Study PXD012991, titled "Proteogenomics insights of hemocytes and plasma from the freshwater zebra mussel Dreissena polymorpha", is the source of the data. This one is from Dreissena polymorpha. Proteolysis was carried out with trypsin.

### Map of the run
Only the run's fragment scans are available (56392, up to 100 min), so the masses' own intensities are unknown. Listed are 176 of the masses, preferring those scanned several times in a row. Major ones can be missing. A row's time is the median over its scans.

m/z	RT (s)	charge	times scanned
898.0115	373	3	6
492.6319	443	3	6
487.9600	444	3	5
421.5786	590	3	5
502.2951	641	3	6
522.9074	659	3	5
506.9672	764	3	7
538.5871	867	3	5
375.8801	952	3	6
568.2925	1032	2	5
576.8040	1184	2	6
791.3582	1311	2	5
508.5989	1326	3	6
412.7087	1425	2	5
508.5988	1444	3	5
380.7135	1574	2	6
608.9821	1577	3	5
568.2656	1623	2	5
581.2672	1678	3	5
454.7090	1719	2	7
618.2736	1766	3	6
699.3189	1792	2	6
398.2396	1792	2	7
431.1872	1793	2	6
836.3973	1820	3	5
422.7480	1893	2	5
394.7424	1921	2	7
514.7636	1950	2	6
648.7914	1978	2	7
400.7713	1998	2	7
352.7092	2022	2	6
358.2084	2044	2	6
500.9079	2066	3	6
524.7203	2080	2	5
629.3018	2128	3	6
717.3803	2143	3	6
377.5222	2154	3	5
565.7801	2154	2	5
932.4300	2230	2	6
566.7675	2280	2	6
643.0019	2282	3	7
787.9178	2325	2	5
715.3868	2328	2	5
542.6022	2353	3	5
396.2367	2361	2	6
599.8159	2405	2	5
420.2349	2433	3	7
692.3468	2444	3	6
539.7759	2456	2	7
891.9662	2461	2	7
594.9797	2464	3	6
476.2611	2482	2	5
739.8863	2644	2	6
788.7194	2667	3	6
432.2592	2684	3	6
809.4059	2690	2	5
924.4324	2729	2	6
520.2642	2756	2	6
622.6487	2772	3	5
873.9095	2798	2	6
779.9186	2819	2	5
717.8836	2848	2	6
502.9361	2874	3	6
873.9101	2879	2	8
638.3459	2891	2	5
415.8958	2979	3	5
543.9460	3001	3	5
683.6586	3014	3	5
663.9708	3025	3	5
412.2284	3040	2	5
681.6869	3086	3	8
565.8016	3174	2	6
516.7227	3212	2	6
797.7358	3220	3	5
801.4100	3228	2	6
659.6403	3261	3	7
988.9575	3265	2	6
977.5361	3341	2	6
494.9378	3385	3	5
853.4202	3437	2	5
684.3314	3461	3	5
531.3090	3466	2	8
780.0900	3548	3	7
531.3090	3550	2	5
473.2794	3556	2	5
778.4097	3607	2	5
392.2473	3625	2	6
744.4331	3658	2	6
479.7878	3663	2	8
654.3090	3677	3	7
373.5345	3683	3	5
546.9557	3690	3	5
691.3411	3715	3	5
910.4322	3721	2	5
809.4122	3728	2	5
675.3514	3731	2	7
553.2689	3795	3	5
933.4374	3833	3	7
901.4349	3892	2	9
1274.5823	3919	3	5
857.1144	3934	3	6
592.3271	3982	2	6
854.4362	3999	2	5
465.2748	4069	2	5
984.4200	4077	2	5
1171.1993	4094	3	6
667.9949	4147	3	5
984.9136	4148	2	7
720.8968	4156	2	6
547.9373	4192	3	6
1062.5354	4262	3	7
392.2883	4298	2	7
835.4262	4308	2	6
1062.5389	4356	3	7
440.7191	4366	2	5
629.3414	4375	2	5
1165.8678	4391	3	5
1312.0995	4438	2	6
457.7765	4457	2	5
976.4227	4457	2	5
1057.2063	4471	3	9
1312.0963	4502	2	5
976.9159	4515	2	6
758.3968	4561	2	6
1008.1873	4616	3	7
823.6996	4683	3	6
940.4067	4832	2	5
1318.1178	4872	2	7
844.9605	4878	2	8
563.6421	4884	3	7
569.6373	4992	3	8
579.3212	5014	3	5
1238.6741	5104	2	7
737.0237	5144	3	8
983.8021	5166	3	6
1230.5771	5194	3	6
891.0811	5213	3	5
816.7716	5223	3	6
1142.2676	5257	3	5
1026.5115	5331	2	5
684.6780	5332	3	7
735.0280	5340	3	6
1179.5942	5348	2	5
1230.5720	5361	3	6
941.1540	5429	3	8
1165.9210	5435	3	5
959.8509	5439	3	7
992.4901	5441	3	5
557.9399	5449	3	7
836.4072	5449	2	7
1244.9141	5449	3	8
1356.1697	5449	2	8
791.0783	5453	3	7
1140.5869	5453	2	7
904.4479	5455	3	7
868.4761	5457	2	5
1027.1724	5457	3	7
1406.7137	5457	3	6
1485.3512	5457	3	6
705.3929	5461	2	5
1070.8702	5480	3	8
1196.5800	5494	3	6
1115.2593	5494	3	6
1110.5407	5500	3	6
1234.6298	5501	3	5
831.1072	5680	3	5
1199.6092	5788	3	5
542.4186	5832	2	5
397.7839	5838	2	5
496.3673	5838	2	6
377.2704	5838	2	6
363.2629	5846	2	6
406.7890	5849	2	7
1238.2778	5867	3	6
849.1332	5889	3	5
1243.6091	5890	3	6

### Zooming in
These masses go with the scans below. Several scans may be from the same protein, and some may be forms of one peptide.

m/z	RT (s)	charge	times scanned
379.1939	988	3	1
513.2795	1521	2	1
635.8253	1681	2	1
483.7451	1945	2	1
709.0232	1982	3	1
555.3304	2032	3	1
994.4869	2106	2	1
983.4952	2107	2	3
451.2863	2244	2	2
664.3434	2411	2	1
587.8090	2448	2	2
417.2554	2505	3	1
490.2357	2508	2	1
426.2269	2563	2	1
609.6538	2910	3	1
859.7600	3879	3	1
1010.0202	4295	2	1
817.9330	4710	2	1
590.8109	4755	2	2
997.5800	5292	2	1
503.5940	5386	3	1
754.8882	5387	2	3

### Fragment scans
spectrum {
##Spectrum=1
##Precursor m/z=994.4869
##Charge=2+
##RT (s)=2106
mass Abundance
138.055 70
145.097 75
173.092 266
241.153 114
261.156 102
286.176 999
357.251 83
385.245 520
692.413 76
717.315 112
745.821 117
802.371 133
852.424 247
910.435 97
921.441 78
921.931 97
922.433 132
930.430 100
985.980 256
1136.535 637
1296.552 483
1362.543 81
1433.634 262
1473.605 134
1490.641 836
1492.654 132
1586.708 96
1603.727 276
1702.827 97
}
Leading candidate: TAIVIGHC(cam)PEGGQQGSLNK with a sodium ion in place of a proton (+21.982 Da) (unlocalised), probability 90%
Source protein: Profilin (DPMN_048050, A0A9D4I3M4)
Explained peaks: 286.176 is b3 | 1490.641 is y14 | 1136.535 is y11 | 385.245 is b4 | 1296.552 is y12 | 1603.727 is y15 | 173.092 is b2 | 1433.634 is y13 | 985.980 is precursor-NH3^2+ | 852.424 is b8 | 1473.605 is y14-NH3 | 802.371 is y15^2+ | 745.821 is y14^2+ | 717.315 is y13^2+ | 261.156 is y2 | 1702.827 is y16 | 1586.708 is y15-NH3 | 357.251 is a4 | 921.441 is b18^2+ | 692.413 is b7 | 145.097 is a2

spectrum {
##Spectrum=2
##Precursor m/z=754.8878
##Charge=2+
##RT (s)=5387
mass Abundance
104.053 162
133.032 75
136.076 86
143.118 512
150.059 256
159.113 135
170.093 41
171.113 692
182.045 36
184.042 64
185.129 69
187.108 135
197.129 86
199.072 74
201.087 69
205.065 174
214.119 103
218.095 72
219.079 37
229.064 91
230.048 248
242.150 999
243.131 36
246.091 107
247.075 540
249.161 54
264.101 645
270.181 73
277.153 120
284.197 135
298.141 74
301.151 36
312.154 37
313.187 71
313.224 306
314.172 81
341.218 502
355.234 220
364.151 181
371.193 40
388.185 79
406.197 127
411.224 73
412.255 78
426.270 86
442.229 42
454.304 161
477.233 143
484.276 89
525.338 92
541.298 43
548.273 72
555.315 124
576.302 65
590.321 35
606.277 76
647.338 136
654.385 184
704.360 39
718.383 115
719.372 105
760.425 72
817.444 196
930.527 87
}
Leading candidate: AVAVIAEYLESVNM, probability 99%
Source protein: Profilin (DPMN_048050, A0A9D4I3M4)
Explained peaks: 242.150 is b3 | 171.113 is b2 | 264.101 is y2 | 247.075 is y2-NH3 | 143.118 is a2 | 341.218 is b4 | 313.224 is a4 | 150.059 is y1 | 355.234 is internal AVIA | 817.444 is b8 | 654.385 is b7 | 364.151 is internal AEY | 104.053 is imm M | 454.304 is b5 | 477.233 is internal IAEY | 284.197 is internal AVI | 159.113 is internal SV-CO | 187.108 is internal SV | 406.197 is internal EYL | 277.153 is internal YL | 246.091 is y2-H2O | 214.119 is internal VN | 525.338 is b6 | 930.527 is b9 | 136.076 is imm Y | 314.172 is internal IAE | 388.185 is internal EYL-H2O | 270.181 is internal VAV | 185.129 is internal IA | 201.087 is internal AE | 249.161 is internal YL-CO | 301.151 is internal SVN

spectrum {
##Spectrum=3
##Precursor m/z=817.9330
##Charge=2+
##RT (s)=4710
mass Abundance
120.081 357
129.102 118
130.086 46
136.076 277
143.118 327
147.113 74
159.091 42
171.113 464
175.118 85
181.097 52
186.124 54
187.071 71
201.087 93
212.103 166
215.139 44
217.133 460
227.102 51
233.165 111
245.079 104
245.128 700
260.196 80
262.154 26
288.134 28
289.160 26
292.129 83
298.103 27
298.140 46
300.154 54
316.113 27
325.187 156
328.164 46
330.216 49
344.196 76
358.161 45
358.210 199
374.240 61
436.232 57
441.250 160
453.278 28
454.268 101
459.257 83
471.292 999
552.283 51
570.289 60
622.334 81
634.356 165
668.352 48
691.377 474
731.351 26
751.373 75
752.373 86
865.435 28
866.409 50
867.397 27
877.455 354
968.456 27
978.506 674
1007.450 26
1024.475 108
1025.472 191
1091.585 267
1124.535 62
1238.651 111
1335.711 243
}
Leading candidate: VAEPFITWGYPNLK, probability 99%
Source protein: Large ribosomal subunit protein uL30 (DPMN_069956, A0A9D3Z553)
Explained peaks: 471.292 is y4 | 245.128 is internal PF | 978.506 is y8 | 691.377 is y6 | 171.113 is b2 | 217.133 is internal PF-CO | 120.081 is imm F | 877.455 is y7 | 143.118 is a2 | 136.076 is imm Y | 1091.585 is y9 | 1335.711 is y11 | 358.210 is internal PFI | 212.103 is internal PN | 634.356 is y5 | 325.187 is internal PNL | 129.102 is y1-H2O | 1238.651 is y10 | 454.268 is y4-NH3 | 459.257 is internal PFIT | 260.196 is y2 | 147.113 is y1 | 374.240 is y3 | 300.154 is b3 | 227.102 is internal EP | 668.352 is y11^2+ | 130.086 is y1-NH3 | 298.140 is internal AEP | 215.139 is internal IT | 159.091 is imm W | 453.278 is y4-H2O | 288.134 is internal TW
Apparently also in the isolation window: EADELFAAGEYQVGTDESVFNR/3 at m/z 816.37, with 175.118 is y1 | 201.087 is b2 | 289.160 is y2 | 316.113 is b3 | 436.232 is y3 | 622.334 is y5 | 751.373 is y6 | 1024.475 is y9

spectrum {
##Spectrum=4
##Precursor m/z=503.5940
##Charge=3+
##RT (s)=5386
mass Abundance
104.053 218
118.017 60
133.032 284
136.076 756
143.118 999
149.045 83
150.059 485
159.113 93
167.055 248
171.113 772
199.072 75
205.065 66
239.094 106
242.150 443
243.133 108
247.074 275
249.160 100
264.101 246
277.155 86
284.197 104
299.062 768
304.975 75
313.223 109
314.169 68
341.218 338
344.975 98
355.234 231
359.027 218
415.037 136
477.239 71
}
The same neutral mass as scan 2, at another charge and at about the same time. Recurring here: that scan's b2, b3, b4, y1 and y2.
Leading candidate: AVAVIAEYLESVNM, probability 90%
Source protein: Profilin (DPMN_048050, A0A9D4I3M4)
Explained peaks: 143.118 is a2 | 171.113 is b2 | 136.076 is imm Y | 150.059 is y1 | 242.150 is b3 | 341.218 is b4 | 247.074 is y2-NH3 | 264.101 is y2 | 355.234 is internal AVIA | 104.053 is imm M | 313.223 is a4 | 243.133 is internal LE | 284.197 is internal AVI | 249.160 is internal YL-CO | 277.155 is internal YL | 314.169 is internal IAE

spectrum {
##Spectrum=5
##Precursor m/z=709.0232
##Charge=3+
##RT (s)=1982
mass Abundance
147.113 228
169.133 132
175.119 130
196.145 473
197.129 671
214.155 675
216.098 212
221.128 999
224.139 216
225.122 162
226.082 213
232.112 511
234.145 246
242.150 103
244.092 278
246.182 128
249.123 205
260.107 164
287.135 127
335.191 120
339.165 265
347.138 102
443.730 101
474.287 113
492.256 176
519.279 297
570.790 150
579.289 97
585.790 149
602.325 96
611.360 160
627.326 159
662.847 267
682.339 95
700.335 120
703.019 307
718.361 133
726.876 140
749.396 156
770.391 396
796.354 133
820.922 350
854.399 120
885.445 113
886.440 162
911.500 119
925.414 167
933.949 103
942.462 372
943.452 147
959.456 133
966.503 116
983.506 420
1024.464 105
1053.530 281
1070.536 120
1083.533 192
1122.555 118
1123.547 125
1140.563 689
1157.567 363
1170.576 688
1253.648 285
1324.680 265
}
Leading candidate: QVQETSEMLQEYRKDLK, probability 65%; QLQDRLTEYSDAIRDSSK, probability 10%
The evidence is split between these peptides.
Source protein: Uncharacterized protein (DPMN_079613, A0A9D3YR28), if the peptide is right
Explained peaks (top candidate): 770.391 is y12^2+ | 820.922 is y13^2+ | 703.019 is precursor-H2O^3+ | 339.165 is b3-NH3 | 147.113 is y1 | 726.876 is y11^2+ | 718.361 is y11-NH3^2+ | 885.445 is y14^2+

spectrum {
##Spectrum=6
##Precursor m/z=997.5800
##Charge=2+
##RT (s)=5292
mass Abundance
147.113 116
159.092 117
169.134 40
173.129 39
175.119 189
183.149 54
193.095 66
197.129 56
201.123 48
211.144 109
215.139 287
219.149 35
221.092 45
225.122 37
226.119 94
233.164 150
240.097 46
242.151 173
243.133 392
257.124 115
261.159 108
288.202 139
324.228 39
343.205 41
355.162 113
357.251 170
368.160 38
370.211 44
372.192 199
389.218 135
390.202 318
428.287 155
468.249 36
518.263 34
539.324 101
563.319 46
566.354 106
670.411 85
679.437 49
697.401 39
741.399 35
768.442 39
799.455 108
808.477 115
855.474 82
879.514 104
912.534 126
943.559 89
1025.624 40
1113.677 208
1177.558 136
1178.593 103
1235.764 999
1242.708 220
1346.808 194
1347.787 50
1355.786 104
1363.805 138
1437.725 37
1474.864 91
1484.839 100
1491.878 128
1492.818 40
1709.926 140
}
Leading candidate: EIFLQQPILLELEAPLK, probability 99%
Source protein: a variant or close relative of Serine/threonine-protein phosphatase (DPMN_009335, A0A9D4N0A9)
Explained peaks: 1235.764 is y11 | 243.133 is b2 | 390.202 is b3 | 215.139 is a2 | 372.192 is b3-H2O | 1346.808 is y12-NH3 | 242.151 is internal LQ | 357.251 is y3 | 428.287 is y4 | 233.164 is internal IF-CO | 1363.805 is y12 | 389.218 is internal FLQ | 1491.878 is y13 | 912.534 is y8 | 147.113 is y1 | 257.124 is internal QQ | 211.144 is internal PI | 799.455 is y7 | 261.159 is internal IF | 566.354 is internal PILLE | 539.324 is y5-H2O | 226.119 is internal QP | 1474.864 is y13-NH3 | 670.411 is y6 | 183.149 is internal PI-CO | 679.437 is internal PILLEL | 370.211 is internal LQQ | 1025.624 is y9 | 324.228 is internal PIL | 225.122 is b2-H2O | 741.399 is b6-H2O
Apparently also in the isolation window: AITPQELEGLQSVLELVR/2 at m/z 998.06, with 175.119 is y1 | 943.559 is y8 | 1242.708 is y11 | 1355.786 is y12 | 1484.839 is y13

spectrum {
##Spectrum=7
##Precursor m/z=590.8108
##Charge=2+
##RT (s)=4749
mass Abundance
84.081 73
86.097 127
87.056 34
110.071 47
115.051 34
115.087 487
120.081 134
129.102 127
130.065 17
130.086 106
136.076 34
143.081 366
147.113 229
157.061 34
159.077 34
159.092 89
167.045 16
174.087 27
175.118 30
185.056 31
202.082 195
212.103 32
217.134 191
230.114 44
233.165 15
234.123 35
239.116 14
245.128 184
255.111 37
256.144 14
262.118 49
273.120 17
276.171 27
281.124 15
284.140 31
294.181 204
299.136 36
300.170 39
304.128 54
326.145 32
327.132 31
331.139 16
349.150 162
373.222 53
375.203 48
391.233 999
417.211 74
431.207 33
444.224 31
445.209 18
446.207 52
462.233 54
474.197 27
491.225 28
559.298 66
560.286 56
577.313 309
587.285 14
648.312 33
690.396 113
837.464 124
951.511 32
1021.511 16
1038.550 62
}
Leading candidate: AASNFLWPFK, probability 99%
Source protein: Large ribosomal subunit protein uL30 (DPMN_069956, A0A9D3Z553)
Explained peaks: 391.233 is y3 | 115.087 is a2 | 143.081 is b2 | 577.313 is y4 | 147.113 is y1 | 294.181 is y2 | 202.082 is internal SN | 217.134 is internal PF-CO | 245.128 is internal PF | 349.150 is internal SNF | 120.081 is imm F | 86.097 is imm L/I | 129.102 is y1-H2O | 837.464 is y6 | 690.396 is y5 | 130.086 is y1-NH3 | 159.092 is imm W | 84.081 is imm K-NH3 | 559.298 is y4-H2O | 560.286 is y4-NH3 | 462.233 is internal SNFL | 373.222 is y3-H2O | 262.118 is internal NF | 375.203 is internal NFL | 230.114 is b3 | 300.170 is internal LW | 255.111 is internal ASN-H2O | 234.123 is internal NF-CO | 87.056 is imm N | 159.077 is internal AS | 431.207 is internal WPF | 212.103 is b3-H2O | 326.145 is b4-H2O | 951.511 is y7 | 284.140 is internal WP | 327.132 is b4-NH3 | 491.225 is b5 | 276.171 is y2-H2O | 474.197 is b5-NH3 | 174.087 is internal SN-CO | 273.120 is internal ASN | 331.139 is internal SNF-H2O | 1021.511 is y8-NH3 | 587.285 is b6-NH3 | 256.144 is internal WP-CO

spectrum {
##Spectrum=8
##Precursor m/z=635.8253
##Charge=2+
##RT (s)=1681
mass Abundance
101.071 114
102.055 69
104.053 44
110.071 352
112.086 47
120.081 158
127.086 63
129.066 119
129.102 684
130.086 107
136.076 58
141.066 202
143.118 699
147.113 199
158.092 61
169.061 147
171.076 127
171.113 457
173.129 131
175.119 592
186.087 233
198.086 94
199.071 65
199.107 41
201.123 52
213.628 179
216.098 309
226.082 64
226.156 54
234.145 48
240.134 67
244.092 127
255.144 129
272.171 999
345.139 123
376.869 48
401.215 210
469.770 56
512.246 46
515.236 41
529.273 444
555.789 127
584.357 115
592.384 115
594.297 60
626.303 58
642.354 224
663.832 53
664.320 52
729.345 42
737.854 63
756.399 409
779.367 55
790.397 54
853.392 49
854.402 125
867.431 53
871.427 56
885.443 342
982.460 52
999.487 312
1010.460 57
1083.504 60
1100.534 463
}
Leading candidate: AVTNENIQEPR, probability 99%
Source protein: Uncharacterized protein (DPMN_033662, A0A9D4M708)
Explained peaks: 272.171 is y2 | 143.118 is a2 | 175.119 is y1 | 1100.534 is y9 | 171.113 is b2 | 529.273 is y4 | 756.399 is y6 | 885.443 is y7 | 216.098 is internal TN | 642.354 is y5 | 401.215 is y3 | 173.129 is internal VT-CO | 255.144 is y2-NH3 | 244.092 is internal NE | 345.139 is internal TNE | 101.071 is imm Q | 198.086 is internal TN-H2O | 102.055 is imm E | 226.082 is internal NE-H2O | 158.092 is y1-NH3 | 1083.504 is y9-NH3 | 867.431 is y7-H2O | 201.123 is internal VT | 112.086 is imm R-NH3 | 512.246 is y4-NH3

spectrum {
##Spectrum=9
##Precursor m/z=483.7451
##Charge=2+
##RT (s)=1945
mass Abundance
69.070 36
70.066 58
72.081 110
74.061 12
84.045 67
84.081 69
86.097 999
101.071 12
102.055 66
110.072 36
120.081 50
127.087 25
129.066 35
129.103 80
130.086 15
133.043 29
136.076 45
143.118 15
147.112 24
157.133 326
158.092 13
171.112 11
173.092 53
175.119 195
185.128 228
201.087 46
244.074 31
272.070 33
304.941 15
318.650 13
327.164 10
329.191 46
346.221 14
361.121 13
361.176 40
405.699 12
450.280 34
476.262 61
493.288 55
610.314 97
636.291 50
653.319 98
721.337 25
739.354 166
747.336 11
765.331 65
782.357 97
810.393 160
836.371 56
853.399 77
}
Leading candidate: IAEC(cam)FK(carb)R, probability 90%
Source protein: Profilin (DPMN_048050, A0A9D4I3M4)
Explained peaks: 86.097 is imm L/I | 157.133 is a2 | 185.128 is b2 | 175.119 is y1 | 653.319 is y4 | 782.357 is y5 | 853.399 is y6 | 84.045 is imm E-H2O | 102.055 is imm E | 765.331 is y5-NH3 | 476.262 is y3-NH3 | 836.371 is y6-NH3 | 493.288 is y3 | 173.092 is internal AE-CO | 636.291 is y4-NH3 | 120.081 is imm F | 329.191 is y2-NH3 | 201.087 is internal AE | 133.043 is imm C(cam) | 346.221 is y2 | 318.650 is y4-NH3^2+ | 361.121 is internal AEC(cam) | 158.092 is y1-NH3 | 327.164 is y4^2+

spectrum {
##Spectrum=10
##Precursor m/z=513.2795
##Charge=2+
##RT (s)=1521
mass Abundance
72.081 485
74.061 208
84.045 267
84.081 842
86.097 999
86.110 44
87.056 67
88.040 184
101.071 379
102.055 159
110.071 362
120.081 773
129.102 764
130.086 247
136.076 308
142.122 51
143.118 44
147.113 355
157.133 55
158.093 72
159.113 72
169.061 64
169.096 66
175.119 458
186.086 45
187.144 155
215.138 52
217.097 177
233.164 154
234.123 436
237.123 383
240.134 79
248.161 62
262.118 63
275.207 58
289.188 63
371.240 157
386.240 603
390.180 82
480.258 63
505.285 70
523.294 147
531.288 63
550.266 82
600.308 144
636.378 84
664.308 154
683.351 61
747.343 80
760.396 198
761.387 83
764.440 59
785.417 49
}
Leading candidate: NFQIHPAAK, probability 99%
Source protein: Branched-chain-amino-acid aminotransferase (DPMN_103642, A0A9D4HBI6)
Explained peaks: 86.097 is imm L/I | 84.081 is imm K-NH3 | 120.081 is imm F | 129.102 is y1-H2O | 386.240 is y4 | 234.123 is a2 | 101.071 is imm Q | 110.071 is imm H | 147.113 is y1 | 84.045 is imm Q-NH3 | 130.086 is y1-NH3 | 523.294 is y5 | 636.378 is y6 | 390.180 is b3 | 240.134 is internal PAA | 87.056 is a1 | 262.118 is b2 | 289.188 is y3 | 764.440 is y7

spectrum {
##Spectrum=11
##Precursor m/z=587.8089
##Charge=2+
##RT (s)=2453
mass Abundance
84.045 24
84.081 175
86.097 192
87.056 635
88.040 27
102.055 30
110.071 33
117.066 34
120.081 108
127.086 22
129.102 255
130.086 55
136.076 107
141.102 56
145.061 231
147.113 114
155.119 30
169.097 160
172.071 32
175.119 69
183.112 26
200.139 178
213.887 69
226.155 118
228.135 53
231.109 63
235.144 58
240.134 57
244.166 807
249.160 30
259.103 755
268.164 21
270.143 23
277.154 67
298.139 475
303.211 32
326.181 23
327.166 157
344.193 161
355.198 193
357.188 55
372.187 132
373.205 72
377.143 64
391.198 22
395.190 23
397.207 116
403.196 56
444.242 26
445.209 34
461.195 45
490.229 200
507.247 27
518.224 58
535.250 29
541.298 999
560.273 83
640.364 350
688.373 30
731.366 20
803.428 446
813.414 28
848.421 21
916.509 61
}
Leading candidate: SGNIYVPAEPK, probability 99%
Source protein: Large ribosomal subunit protein uL30 (DPMN_069956, A0A9D3Z553)
Explained peaks: 541.298 is y5 | 244.166 is y2 | 259.103 is b3 | 87.056 is imm N | 298.139 is internal PAE | 803.428 is y7 | 640.364 is y6 | 129.102 is y1-H2O | 145.061 is b2 | 355.198 is y3-H2O | 86.097 is imm L/I | 200.139 is internal NI-CO | 84.081 is imm K-NH3 | 344.193 is a4 | 169.097 is internal PA | 372.187 is b4 | 226.155 is y2-H2O | 397.207 is internal VPAE | 147.113 is y1 | 136.076 is imm Y | 373.205 is y3 | 277.154 is internal IY | 231.109 is a3 | 916.509 is y8 | 518.224 is b5-NH3 | 141.102 is internal PA-CO | 130.086 is y1-NH3 | 228.135 is internal NI | 117.066 is a2 | 172.071 is internal GN | 249.160 is internal IY-CO | 102.055 is imm E | 535.250 is b5 | 444.242 is y4 | 84.045 is imm E-H2O | 395.190 is internal PAEP | 391.198 is internal NIY | 268.164 is internal VPA | 731.366 is b7

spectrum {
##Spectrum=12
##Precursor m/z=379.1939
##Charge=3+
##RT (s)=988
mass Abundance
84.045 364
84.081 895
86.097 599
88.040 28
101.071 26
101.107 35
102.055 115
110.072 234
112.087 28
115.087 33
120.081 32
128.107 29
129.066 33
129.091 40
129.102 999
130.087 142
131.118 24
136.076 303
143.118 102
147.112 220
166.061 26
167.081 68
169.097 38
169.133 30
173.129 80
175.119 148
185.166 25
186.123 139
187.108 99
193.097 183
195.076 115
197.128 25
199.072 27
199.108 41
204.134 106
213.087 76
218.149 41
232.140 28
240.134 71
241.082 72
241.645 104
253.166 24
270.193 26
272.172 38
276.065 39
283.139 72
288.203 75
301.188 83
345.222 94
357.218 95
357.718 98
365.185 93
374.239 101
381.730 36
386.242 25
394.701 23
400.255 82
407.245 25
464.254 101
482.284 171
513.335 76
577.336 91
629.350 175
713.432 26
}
Leading candidate: EEDGKLVM(ox)AK, probability 99%
Source protein: Profilin (DPMN_048050, A0A9D4I3M4)
Explained peaks: 129.102 is y1-H2O | 84.081 is imm K-NH3 | 86.097 is imm L/I | 84.045 is imm E-H2O | 147.112 is y1 | 130.087 is y1-NH3 | 102.055 is a1 | 464.254 is y4 | 365.185 is y3 | 577.336 is y5 | 301.188 is y3-CH4SO | 400.255 is y4-CH4SO | 513.335 is y5-CH4SO | 241.082 is b2-H2O | 218.149 is y2 | 381.730 is y7^2+ | 101.107 is imm K | 88.040 is imm D

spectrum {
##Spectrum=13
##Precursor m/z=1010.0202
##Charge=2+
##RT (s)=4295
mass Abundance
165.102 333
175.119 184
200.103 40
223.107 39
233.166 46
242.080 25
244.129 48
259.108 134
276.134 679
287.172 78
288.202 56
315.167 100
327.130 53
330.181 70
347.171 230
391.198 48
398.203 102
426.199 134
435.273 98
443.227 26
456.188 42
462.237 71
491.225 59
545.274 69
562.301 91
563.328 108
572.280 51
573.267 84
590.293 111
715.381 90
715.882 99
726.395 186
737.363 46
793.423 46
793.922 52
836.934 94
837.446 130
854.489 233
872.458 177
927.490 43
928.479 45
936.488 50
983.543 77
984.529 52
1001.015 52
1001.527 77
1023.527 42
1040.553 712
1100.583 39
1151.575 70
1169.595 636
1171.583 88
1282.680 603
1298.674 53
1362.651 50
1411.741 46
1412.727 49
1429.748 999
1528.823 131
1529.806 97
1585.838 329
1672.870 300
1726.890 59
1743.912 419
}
Leading candidate: FQASGVFLEGEKYQFLR, probability 99%
Source protein: Profilin (DPMN_048050, A0A9D4I3M4)
Explained peaks: 1429.748 is y11 | 1040.553 is y8 | 276.134 is b2 | 1169.595 is y9 | 1282.680 is y10 | 1743.912 is y15 | 1585.838 is y13 | 1672.870 is y14 | 854.489 is y6 | 347.171 is b3 | 726.395 is y5 | 175.119 is y1 | 872.458 is y15^2+ | 259.108 is b2-NH3 | 1528.823 is y12 | 590.293 is b6 | 563.328 is y4 | 315.167 is internal GEK | 715.882 is y11^2+ 13C | 435.273 is y3 | 836.934 is y14^2+ | 562.301 is a6 | 715.381 is y11^2+ | 573.267 is b6-NH3 | 1151.575 is y9-H2O | 1726.890 is y15-NH3 | 491.225 is b5 | 288.202 is y2 | 1001.015 is precursor-H2O^2+ | 793.922 is y13^2+ 13C | 572.280 is b6-H2O | 936.488 is y16^2+ | 1412.727 is y11-NH3 | 244.129 is internal SGV | 391.198 is internal SGVF | 793.423 is y13^2+ | 1411.741 is y11-H2O | 737.363 is b7 | 927.490 is y16-H2O^2+ | 1023.527 is y8-NH3 | 200.103 is internal QA

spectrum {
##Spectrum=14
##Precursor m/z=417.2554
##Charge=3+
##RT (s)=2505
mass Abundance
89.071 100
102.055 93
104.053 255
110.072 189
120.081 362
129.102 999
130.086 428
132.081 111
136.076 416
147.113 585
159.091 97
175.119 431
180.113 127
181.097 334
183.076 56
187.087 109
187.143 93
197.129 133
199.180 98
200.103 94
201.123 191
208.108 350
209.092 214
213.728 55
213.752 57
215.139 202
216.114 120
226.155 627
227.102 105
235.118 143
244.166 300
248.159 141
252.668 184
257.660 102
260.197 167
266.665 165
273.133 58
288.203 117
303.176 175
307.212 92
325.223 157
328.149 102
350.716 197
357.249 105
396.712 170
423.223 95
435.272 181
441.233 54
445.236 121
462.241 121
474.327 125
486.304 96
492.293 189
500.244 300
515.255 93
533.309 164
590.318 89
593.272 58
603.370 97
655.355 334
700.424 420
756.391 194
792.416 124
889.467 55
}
Leading candidate: QPPKVPETLLK, probability 99%
Source protein: Large ribosomal subunit protein uL30 (DPMN_069956, A0A9D3Z553)
Explained peaks: 129.102 is y1-H2O | 147.113 is y1 | 130.086 is y1-NH3 | 700.424 is y6 | 208.108 is b2-H2O | 209.092 is b2-NH3 | 350.716 is y6^2+ | 260.197 is y2 | 266.665 is b5-H2O^2+ | 533.309 is b5-NH3 | 325.223 is internal PKV | 474.327 is y4 | 328.149 is internal PET | 603.370 is y5 | 187.143 is y3^2+ | 102.055 is imm E | 441.233 is internal PETL
Apparently also in the isolation window: AQYPHYFAVR/3 at m/z 417.88, with 175.119 is y1 | 200.103 is b2 | 492.293 is y4 | 655.355 is y5 | 792.416 is y6 | 889.467 is y7

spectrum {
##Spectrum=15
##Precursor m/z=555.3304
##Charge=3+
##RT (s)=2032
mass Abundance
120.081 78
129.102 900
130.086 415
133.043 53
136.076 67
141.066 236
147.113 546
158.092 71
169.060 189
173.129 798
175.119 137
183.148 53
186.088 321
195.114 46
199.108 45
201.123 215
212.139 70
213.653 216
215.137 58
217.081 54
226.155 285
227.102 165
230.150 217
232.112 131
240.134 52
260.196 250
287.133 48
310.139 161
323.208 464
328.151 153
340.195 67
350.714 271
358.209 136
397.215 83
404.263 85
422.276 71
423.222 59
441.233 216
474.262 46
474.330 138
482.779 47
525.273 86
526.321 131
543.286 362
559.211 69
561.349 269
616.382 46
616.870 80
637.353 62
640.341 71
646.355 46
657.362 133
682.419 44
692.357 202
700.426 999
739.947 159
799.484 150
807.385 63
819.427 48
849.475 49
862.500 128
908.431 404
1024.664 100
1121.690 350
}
Compared with scan 14, the neutral mass is about 414.23 Da heavier. Recurring here: that scan's y1, y2, y4, y6 and y6^2+.
Leading candidate: ANTKQPPKVPETLLK, probability 99%
Source protein: Large ribosomal subunit protein uL30 (DPMN_069956, A0A9D3Z553)
Explained peaks: 700.426 is y6 | 129.102 is y1-H2O | 147.113 is y1 | 323.208 is internal PPK | 130.086 is y1-NH3 | 543.286 is b5 | 1121.690 is y10 | 186.088 is b2 | 226.155 is internal PK | 350.714 is y6^2+ | 561.349 is y10^2+ | 260.196 is y2 | 230.150 is internal TK | 441.233 is internal PETL | 169.060 is b2-NH3 | 227.102 is internal PE | 310.139 is internal PET-H2O | 739.947 is y13^2+ | 328.151 is internal PET | 799.484 is y7 | 474.330 is y4 | 358.209 is internal TKQ | 525.273 is b5-H2O | 397.215 is b4-H2O | 616.870 is y11-NH3^2+ | 158.092 is a2 | 422.276 is internal PPKV | 640.341 is b6 | 212.139 is internal TK-H2O | 340.195 is internal TKQ-H2O | 637.353 is b12-H2O^2+ | 215.137 is internal TL | 287.133 is b3 | 482.779 is b9^2+ | 646.355 is b12^2+ | 195.114 is internal PP | 474.262 is b9-NH3^2+ | 616.382 is y11-H2O^2+ | 199.108 is internal PE-CO | 682.419 is y6-H2O

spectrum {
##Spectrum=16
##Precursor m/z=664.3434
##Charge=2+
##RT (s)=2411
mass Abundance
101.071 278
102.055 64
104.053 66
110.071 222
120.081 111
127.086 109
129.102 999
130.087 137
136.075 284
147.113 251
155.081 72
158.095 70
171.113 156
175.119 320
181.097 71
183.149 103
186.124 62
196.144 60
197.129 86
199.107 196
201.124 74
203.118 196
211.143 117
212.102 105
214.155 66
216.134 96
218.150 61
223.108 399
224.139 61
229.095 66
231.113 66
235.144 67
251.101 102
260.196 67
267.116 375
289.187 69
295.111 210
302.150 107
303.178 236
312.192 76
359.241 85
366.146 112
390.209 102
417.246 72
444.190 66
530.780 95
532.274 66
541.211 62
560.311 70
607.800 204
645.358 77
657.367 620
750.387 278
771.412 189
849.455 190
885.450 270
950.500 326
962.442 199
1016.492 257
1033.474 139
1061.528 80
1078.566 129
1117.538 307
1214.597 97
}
Leading candidate: IPTMNNPAVTNR, probability 99%
Source protein: Branched-chain-amino-acid aminotransferase (DPMN_103642, A0A9D4HBI6)
Explained peaks: 657.367 is y6 | 175.119 is y1 | 1117.538 is y10 | 885.450 is y8 | 1016.492 is y9 | 607.800 is y11^2+ | 771.412 is y7 | 211.143 is b2 | 183.149 is a2 | 390.209 is y3 | 1214.597 is y11 | 312.192 is b3 | 560.311 is y5 | 158.095 is y1-NH3 | 444.190 is internal PTMN | 104.053 is imm M
Apparently also in the isolation window: SYQTVNNYAIR/2 at m/z 664.83, with 251.101 is b2 | 359.241 is y3 | 750.387 is y6 | 849.455 is y7 | 950.500 is y8 | 1078.566 is y9

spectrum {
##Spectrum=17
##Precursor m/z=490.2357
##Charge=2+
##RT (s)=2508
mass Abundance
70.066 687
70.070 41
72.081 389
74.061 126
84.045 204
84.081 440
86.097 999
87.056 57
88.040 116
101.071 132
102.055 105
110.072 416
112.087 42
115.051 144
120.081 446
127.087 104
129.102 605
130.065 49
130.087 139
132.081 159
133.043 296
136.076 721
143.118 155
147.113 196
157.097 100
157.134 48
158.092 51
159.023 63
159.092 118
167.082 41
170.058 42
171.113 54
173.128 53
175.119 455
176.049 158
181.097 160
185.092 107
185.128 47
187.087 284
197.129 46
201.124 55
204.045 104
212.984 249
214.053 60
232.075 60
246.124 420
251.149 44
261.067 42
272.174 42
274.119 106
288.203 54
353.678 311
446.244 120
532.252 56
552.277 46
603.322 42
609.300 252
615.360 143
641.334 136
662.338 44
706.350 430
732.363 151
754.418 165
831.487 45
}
Leading candidate: SWPGGSGGFK, probability 80%
Source protein: Branched-chain-amino-acid aminotransferase (DPMN_103642, A0A9D4HBI6), if the peptide is right
Explained peaks: 70.066 is imm P | 129.102 is y1-H2O | 120.081 is imm F | 84.081 is imm K-NH3 | 706.350 is y8 | 246.124 is a2 | 353.678 is y8^2+ | 609.300 is y7 | 147.113 is y1 | 130.087 is y1-NH3 | 159.092 is imm W | 274.119 is b2 | 552.277 is y6

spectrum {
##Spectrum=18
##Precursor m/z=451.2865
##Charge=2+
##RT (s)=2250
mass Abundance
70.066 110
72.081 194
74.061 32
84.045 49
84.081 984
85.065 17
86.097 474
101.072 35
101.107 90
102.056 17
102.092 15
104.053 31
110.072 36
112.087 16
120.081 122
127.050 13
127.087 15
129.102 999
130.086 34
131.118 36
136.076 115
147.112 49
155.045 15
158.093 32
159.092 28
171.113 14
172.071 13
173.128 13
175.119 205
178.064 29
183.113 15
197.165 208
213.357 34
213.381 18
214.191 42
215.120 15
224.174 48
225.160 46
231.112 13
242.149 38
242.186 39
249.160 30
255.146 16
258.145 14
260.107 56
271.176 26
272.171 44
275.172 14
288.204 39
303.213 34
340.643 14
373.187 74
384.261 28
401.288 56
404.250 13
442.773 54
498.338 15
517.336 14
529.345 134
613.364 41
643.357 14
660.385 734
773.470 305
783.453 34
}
Leading candidate: KIMQLLR, probability 99%
Source protein: Large ribosomal subunit protein uL30 (DPMN_069956, A0A9D3Z553)
Explained peaks: 84.081 is imm K-NH3 | 660.385 is y5 | 86.097 is imm L/I | 773.470 is y6 | 175.119 is y1 | 529.345 is y4 | 101.107 is a1 | 373.187 is internal IMQ | 401.288 is y3 | 442.773 is precursor-NH3^2+ | 84.045 is imm Q-NH3 | 224.174 is b2-H2O | 225.160 is b2-NH3 | 214.191 is a2 | 288.204 is y2 | 242.186 is b2 | 101.072 is imm Q | 158.093 is y1-NH3 | 104.053 is imm M | 384.261 is y3-NH3 | 271.176 is y2-NH3 | 112.087 is imm R-NH3 | 643.357 is y5-NH3

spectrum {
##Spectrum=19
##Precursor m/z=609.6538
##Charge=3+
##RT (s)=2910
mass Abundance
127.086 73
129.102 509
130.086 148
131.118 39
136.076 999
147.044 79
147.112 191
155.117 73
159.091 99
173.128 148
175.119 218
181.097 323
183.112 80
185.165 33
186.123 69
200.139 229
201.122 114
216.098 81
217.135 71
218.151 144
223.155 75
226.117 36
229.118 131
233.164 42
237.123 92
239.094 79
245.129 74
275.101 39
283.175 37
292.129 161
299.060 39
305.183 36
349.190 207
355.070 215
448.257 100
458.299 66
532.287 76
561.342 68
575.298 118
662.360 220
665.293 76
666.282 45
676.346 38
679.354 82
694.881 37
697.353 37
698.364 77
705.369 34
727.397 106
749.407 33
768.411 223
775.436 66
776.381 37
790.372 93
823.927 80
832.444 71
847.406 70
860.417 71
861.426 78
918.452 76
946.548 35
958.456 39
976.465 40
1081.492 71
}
Leading candidate: YQFLREEDGKLVMAK, probability 99%
Source protein: Profilin (DPMN_048050, A0A9D4I3M4)
Explained peaks: 136.076 is imm Y | 129.102 is y1-H2O | 200.139 is y2-H2O | 768.411 is y13^2+ | 349.190 is y3 | 147.112 is y1 | 292.129 is b2 | 130.086 is y1-NH3 | 218.151 is y2 | 201.122 is y2-NH3 | 448.257 is y4 | 823.927 is y14-NH3^2+ | 1081.492 is b8 | 832.444 is y14^2+ | 561.342 is y5 | 275.101 is b2-NH3 | 694.881 is y12^2+

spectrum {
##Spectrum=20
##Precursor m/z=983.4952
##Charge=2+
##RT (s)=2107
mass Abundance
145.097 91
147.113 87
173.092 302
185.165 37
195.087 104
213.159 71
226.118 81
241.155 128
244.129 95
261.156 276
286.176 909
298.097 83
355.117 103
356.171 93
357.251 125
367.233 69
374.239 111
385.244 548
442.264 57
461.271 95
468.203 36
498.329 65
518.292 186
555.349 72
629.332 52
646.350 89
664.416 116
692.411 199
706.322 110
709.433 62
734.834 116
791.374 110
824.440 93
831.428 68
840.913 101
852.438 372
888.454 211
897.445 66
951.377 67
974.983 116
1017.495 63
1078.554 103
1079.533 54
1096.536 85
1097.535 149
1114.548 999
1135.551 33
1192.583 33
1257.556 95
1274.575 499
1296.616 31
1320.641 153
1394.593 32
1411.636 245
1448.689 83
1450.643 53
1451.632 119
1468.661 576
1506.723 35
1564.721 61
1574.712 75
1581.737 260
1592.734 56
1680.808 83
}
Relative to scan 1, this peptide measures about 21.98 Da lighter. Shared peaks include scan 1's b2, b3, b4, b7, b8 and y2. Shifted by that mass, divided by the ion's charge: that scan's y11 to 1114.548, y12 to 1274.575, y13 to 1411.636, y13^2+ to 706.322, y14 to 1468.661.
Leading candidate: TAIVIGHC(cam)PEGGQQGSLNK, probability 99%
Source protein: Profilin (DPMN_048050, A0A9D4I3M4)
Explained peaks: 1114.548 is y11 | 286.176 is b3 | 1468.661 is y14 | 385.244 is b4 | 1274.575 is y12 | 852.438 is b8 | 173.092 is b2 | 261.156 is y2 | 1581.737 is y15 | 1411.636 is y13 | 888.454 is y9 | 692.411 is b7 | 518.292 is y5 | 1320.641 is b13 | 357.251 is a4 | 1451.632 is y14-NH3 | 664.416 is a7 | 974.983 is precursor-NH3^2+ | 734.834 is y14^2+ | 374.239 is y3 | 791.374 is y15^2+ | 706.322 is y13^2+ | 195.087 is internal GH | 355.117 is internal GHC(cam) | 840.913 is y16^2+ | 461.271 is y4 | 1257.556 is y12-NH3 | 244.129 is y2-NH3 | 824.440 is a8 | 145.097 is a2 | 646.350 is y6 | 147.113 is y1 | 1096.536 is y11-H2O | 298.097 is internal HC(cam) | 1680.808 is y16 | 1448.689 is b14 | 555.349 is b6 | 213.159 is internal IV | 367.233 is b4-H2O | 831.428 is y8 | 897.445 is y17^2+ | 498.329 is b5 | 1017.495 is y10 | 1564.721 is y15-NH3 | 1592.734 is b16 | 1450.643 is y14-H2O | 629.332 is y6-NH3 | 185.165 is internal IV-CO | 468.203 is internal IGHC(cam) | 1135.551 is b11 | 1192.583 is b12

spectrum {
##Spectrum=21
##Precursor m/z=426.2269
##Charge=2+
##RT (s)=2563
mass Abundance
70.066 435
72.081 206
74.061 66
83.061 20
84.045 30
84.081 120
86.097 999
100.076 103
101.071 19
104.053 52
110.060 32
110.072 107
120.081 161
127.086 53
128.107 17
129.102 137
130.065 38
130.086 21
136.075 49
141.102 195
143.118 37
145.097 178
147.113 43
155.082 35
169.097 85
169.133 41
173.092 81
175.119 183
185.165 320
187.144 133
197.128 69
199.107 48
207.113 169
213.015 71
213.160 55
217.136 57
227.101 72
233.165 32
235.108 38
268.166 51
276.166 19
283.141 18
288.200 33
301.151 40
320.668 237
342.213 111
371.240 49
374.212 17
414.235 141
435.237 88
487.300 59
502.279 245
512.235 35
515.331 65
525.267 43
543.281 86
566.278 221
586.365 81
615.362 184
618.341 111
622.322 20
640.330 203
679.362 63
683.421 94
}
Leading candidate: ATIMM(ox)LR, probability 95%
Source protein: Large ribosomal subunit protein uL30 (DPMN_069956, A0A9D3Z553)
Explained peaks: 86.097 is imm L/I | 502.279 is y4-CH4SO | 566.278 is y4 | 615.362 is y5-CH4SO | 175.119 is y1 | 145.097 is a2 | 435.237 is y3 | 173.092 is b2 | 74.061 is imm T | 679.362 is y5 | 104.053 is imm M | 268.166 is b3-H2O | 371.240 is y3-CH4SO | 155.082 is b2-H2O | 288.200 is y2

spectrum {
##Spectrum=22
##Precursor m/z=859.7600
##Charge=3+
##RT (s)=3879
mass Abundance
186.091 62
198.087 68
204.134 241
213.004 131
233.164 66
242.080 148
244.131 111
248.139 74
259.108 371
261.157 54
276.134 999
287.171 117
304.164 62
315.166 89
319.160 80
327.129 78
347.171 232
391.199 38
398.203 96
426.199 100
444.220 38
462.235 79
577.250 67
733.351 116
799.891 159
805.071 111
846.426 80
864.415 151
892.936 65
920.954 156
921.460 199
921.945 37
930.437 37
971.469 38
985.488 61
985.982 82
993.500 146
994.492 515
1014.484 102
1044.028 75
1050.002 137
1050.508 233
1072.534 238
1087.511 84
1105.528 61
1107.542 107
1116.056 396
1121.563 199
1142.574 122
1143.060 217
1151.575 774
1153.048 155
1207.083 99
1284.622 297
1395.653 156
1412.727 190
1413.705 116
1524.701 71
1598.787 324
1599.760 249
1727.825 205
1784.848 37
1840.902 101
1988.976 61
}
Against scan 13, the neutral mass is about 558.23 Da heavier. The peaks in common include that scan's b2 and b3. Moved by the same mass: that scan's y1 to 733.351 (y6 here), y2 to 846.426 (y7 here), y3 to 993.500 (y8 here), y4 to 1121.563 (y9 here), y5 to 1284.622 (y10 here).
Leading candidate: FQASGVFLEGEKYQFLREEDGK, probability 99%
Source protein: Profilin (DPMN_048050, A0A9D4I3M4)
Explained peaks: 276.134 is b2 | 1151.575 is y20^2+ | 994.492 is y16^2+ | 1116.056 is y19^2+ | 259.108 is b2-NH3 | 1598.787 is y13 | 1284.622 is y10 | 204.134 is y2 | 1072.534 is y18^2+ | 347.171 is b3 | 1143.060 is y20-NH3^2+ | 1727.825 is y14 | 921.460 is y15^2+ 13C | 1121.563 is y9 | 1412.727 is y11 | 799.891 is y13^2+ | 920.954 is y15^2+ | 864.415 is y14^2+ | 993.500 is y8 | 1142.574 is y20-H2O^2+ | 733.351 is y6 | 244.131 is internal SGV | 1107.542 is y19-NH3^2+ | 1840.902 is y15 | 1207.083 is b21-H2O^2+ | 315.166 is internal GEK | 985.982 is y16-NH3^2+ | 319.160 is y3 | 846.426 is y7 | 1044.028 is y17^2+ | 248.139 is a2 | 577.250 is y5 | 304.164 is internal GVF | 985.488 is y16-H2O^2+ | 391.199 is internal SGVF

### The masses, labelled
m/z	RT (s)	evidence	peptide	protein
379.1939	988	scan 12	EEDGKLVM(ox)AK	Profilin (A0A9D4I3M4)
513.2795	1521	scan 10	NFQIHPAAK	Branched-chain-amino-acid aminotransferase (A0A9D4HBI6)
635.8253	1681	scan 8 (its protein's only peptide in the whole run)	AVTNENIQEPR	Uncharacterized protein (A0A9D4M708) (rests on one peptide)
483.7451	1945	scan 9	IAEC(cam)FK(carb)R	Profilin (A0A9D4I3M4)
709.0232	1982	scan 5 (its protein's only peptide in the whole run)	QVQETSEMLQEYRKDLK (uncertain)	Uncharacterized protein (A0A9D3YR28), if the peptide is right (rests on one peptide)
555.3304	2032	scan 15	ANTKQPPKVPETLLK	Large ribosomal subunit protein uL30 (A0A9D3Z553)
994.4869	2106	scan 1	TAIVIGHC(cam)PEGGQQGSLNK, carrying a sodium ion in place of a proton (+21.982 Da) at an undetermined site	Profilin (A0A9D4I3M4)
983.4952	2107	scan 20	TAIVIGHC(cam)PEGGQQGSLNK	Profilin (A0A9D4I3M4)
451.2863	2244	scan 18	KIMQLLR	Large ribosomal subunit protein uL30 (A0A9D3Z553)
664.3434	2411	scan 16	IPTMNNPAVTNR	Branched-chain-amino-acid aminotransferase (A0A9D4HBI6)
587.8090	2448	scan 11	SGNIYVPAEPK	Large ribosomal subunit protein uL30 (A0A9D3Z553)
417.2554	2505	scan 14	QPPKVPETLLK	Large ribosomal subunit protein uL30 (A0A9D3Z553)
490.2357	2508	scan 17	SWPGGSGGFK (uncertain)	Branched-chain-amino-acid aminotransferase (A0A9D4HBI6), if the peptide is right
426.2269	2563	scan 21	ATIMM(ox)LR	Large ribosomal subunit protein uL30 (A0A9D3Z553)
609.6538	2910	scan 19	YQFLREEDGKLVMAK	Profilin (A0A9D4I3M4)
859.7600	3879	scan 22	FQASGVFLEGEKYQFLREEDGK	Profilin (A0A9D4I3M4)
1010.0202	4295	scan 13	FQASGVFLEGEKYQFLR	Profilin (A0A9D4I3M4)
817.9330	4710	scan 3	VAEPFITWGYPNLK	Large ribosomal subunit protein uL30 (A0A9D3Z553)
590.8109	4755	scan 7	AASNFLWPFK	Large ribosomal subunit protein uL30 (A0A9D3Z553)
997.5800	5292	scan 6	EIFLQQPILLELEAPLK	a variant or close relative of Serine/threonine-protein phosphatase (A0A9D4N0A9)
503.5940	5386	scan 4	AVAVIAEYLESVNM	Profilin (A0A9D4I3M4)
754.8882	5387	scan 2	AVAVIAEYLESVNM	Profilin (A0A9D4I3M4)

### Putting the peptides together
- Scans 1, 2, 4, 9, 12, 13, 19, 20 and 22: 7 peptides of Profilin (DPMN_048050, A0A9D4I3M4). These scans cover residues 51-57, 63-89 and 103-135 of its 135 residues.
- Scans 3, 7, 11, 14, 15, 18 and 21: 7 peptides of Large ribosomal subunit protein uL30 (DPMN_069956, A0A9D3Z553). These scans cover residues 2-16, 74-84, 103-109, 124-144 and 199-208 of its 244 residues.
- Scans 10 and 16: 2 peptides of Branched-chain-amino-acid aminotransferase (DPMN_103642, A0A9D4HBI6). These scans cover residues 86-94 and 362-373 of its 395 residues. Scan 17 may belong here too.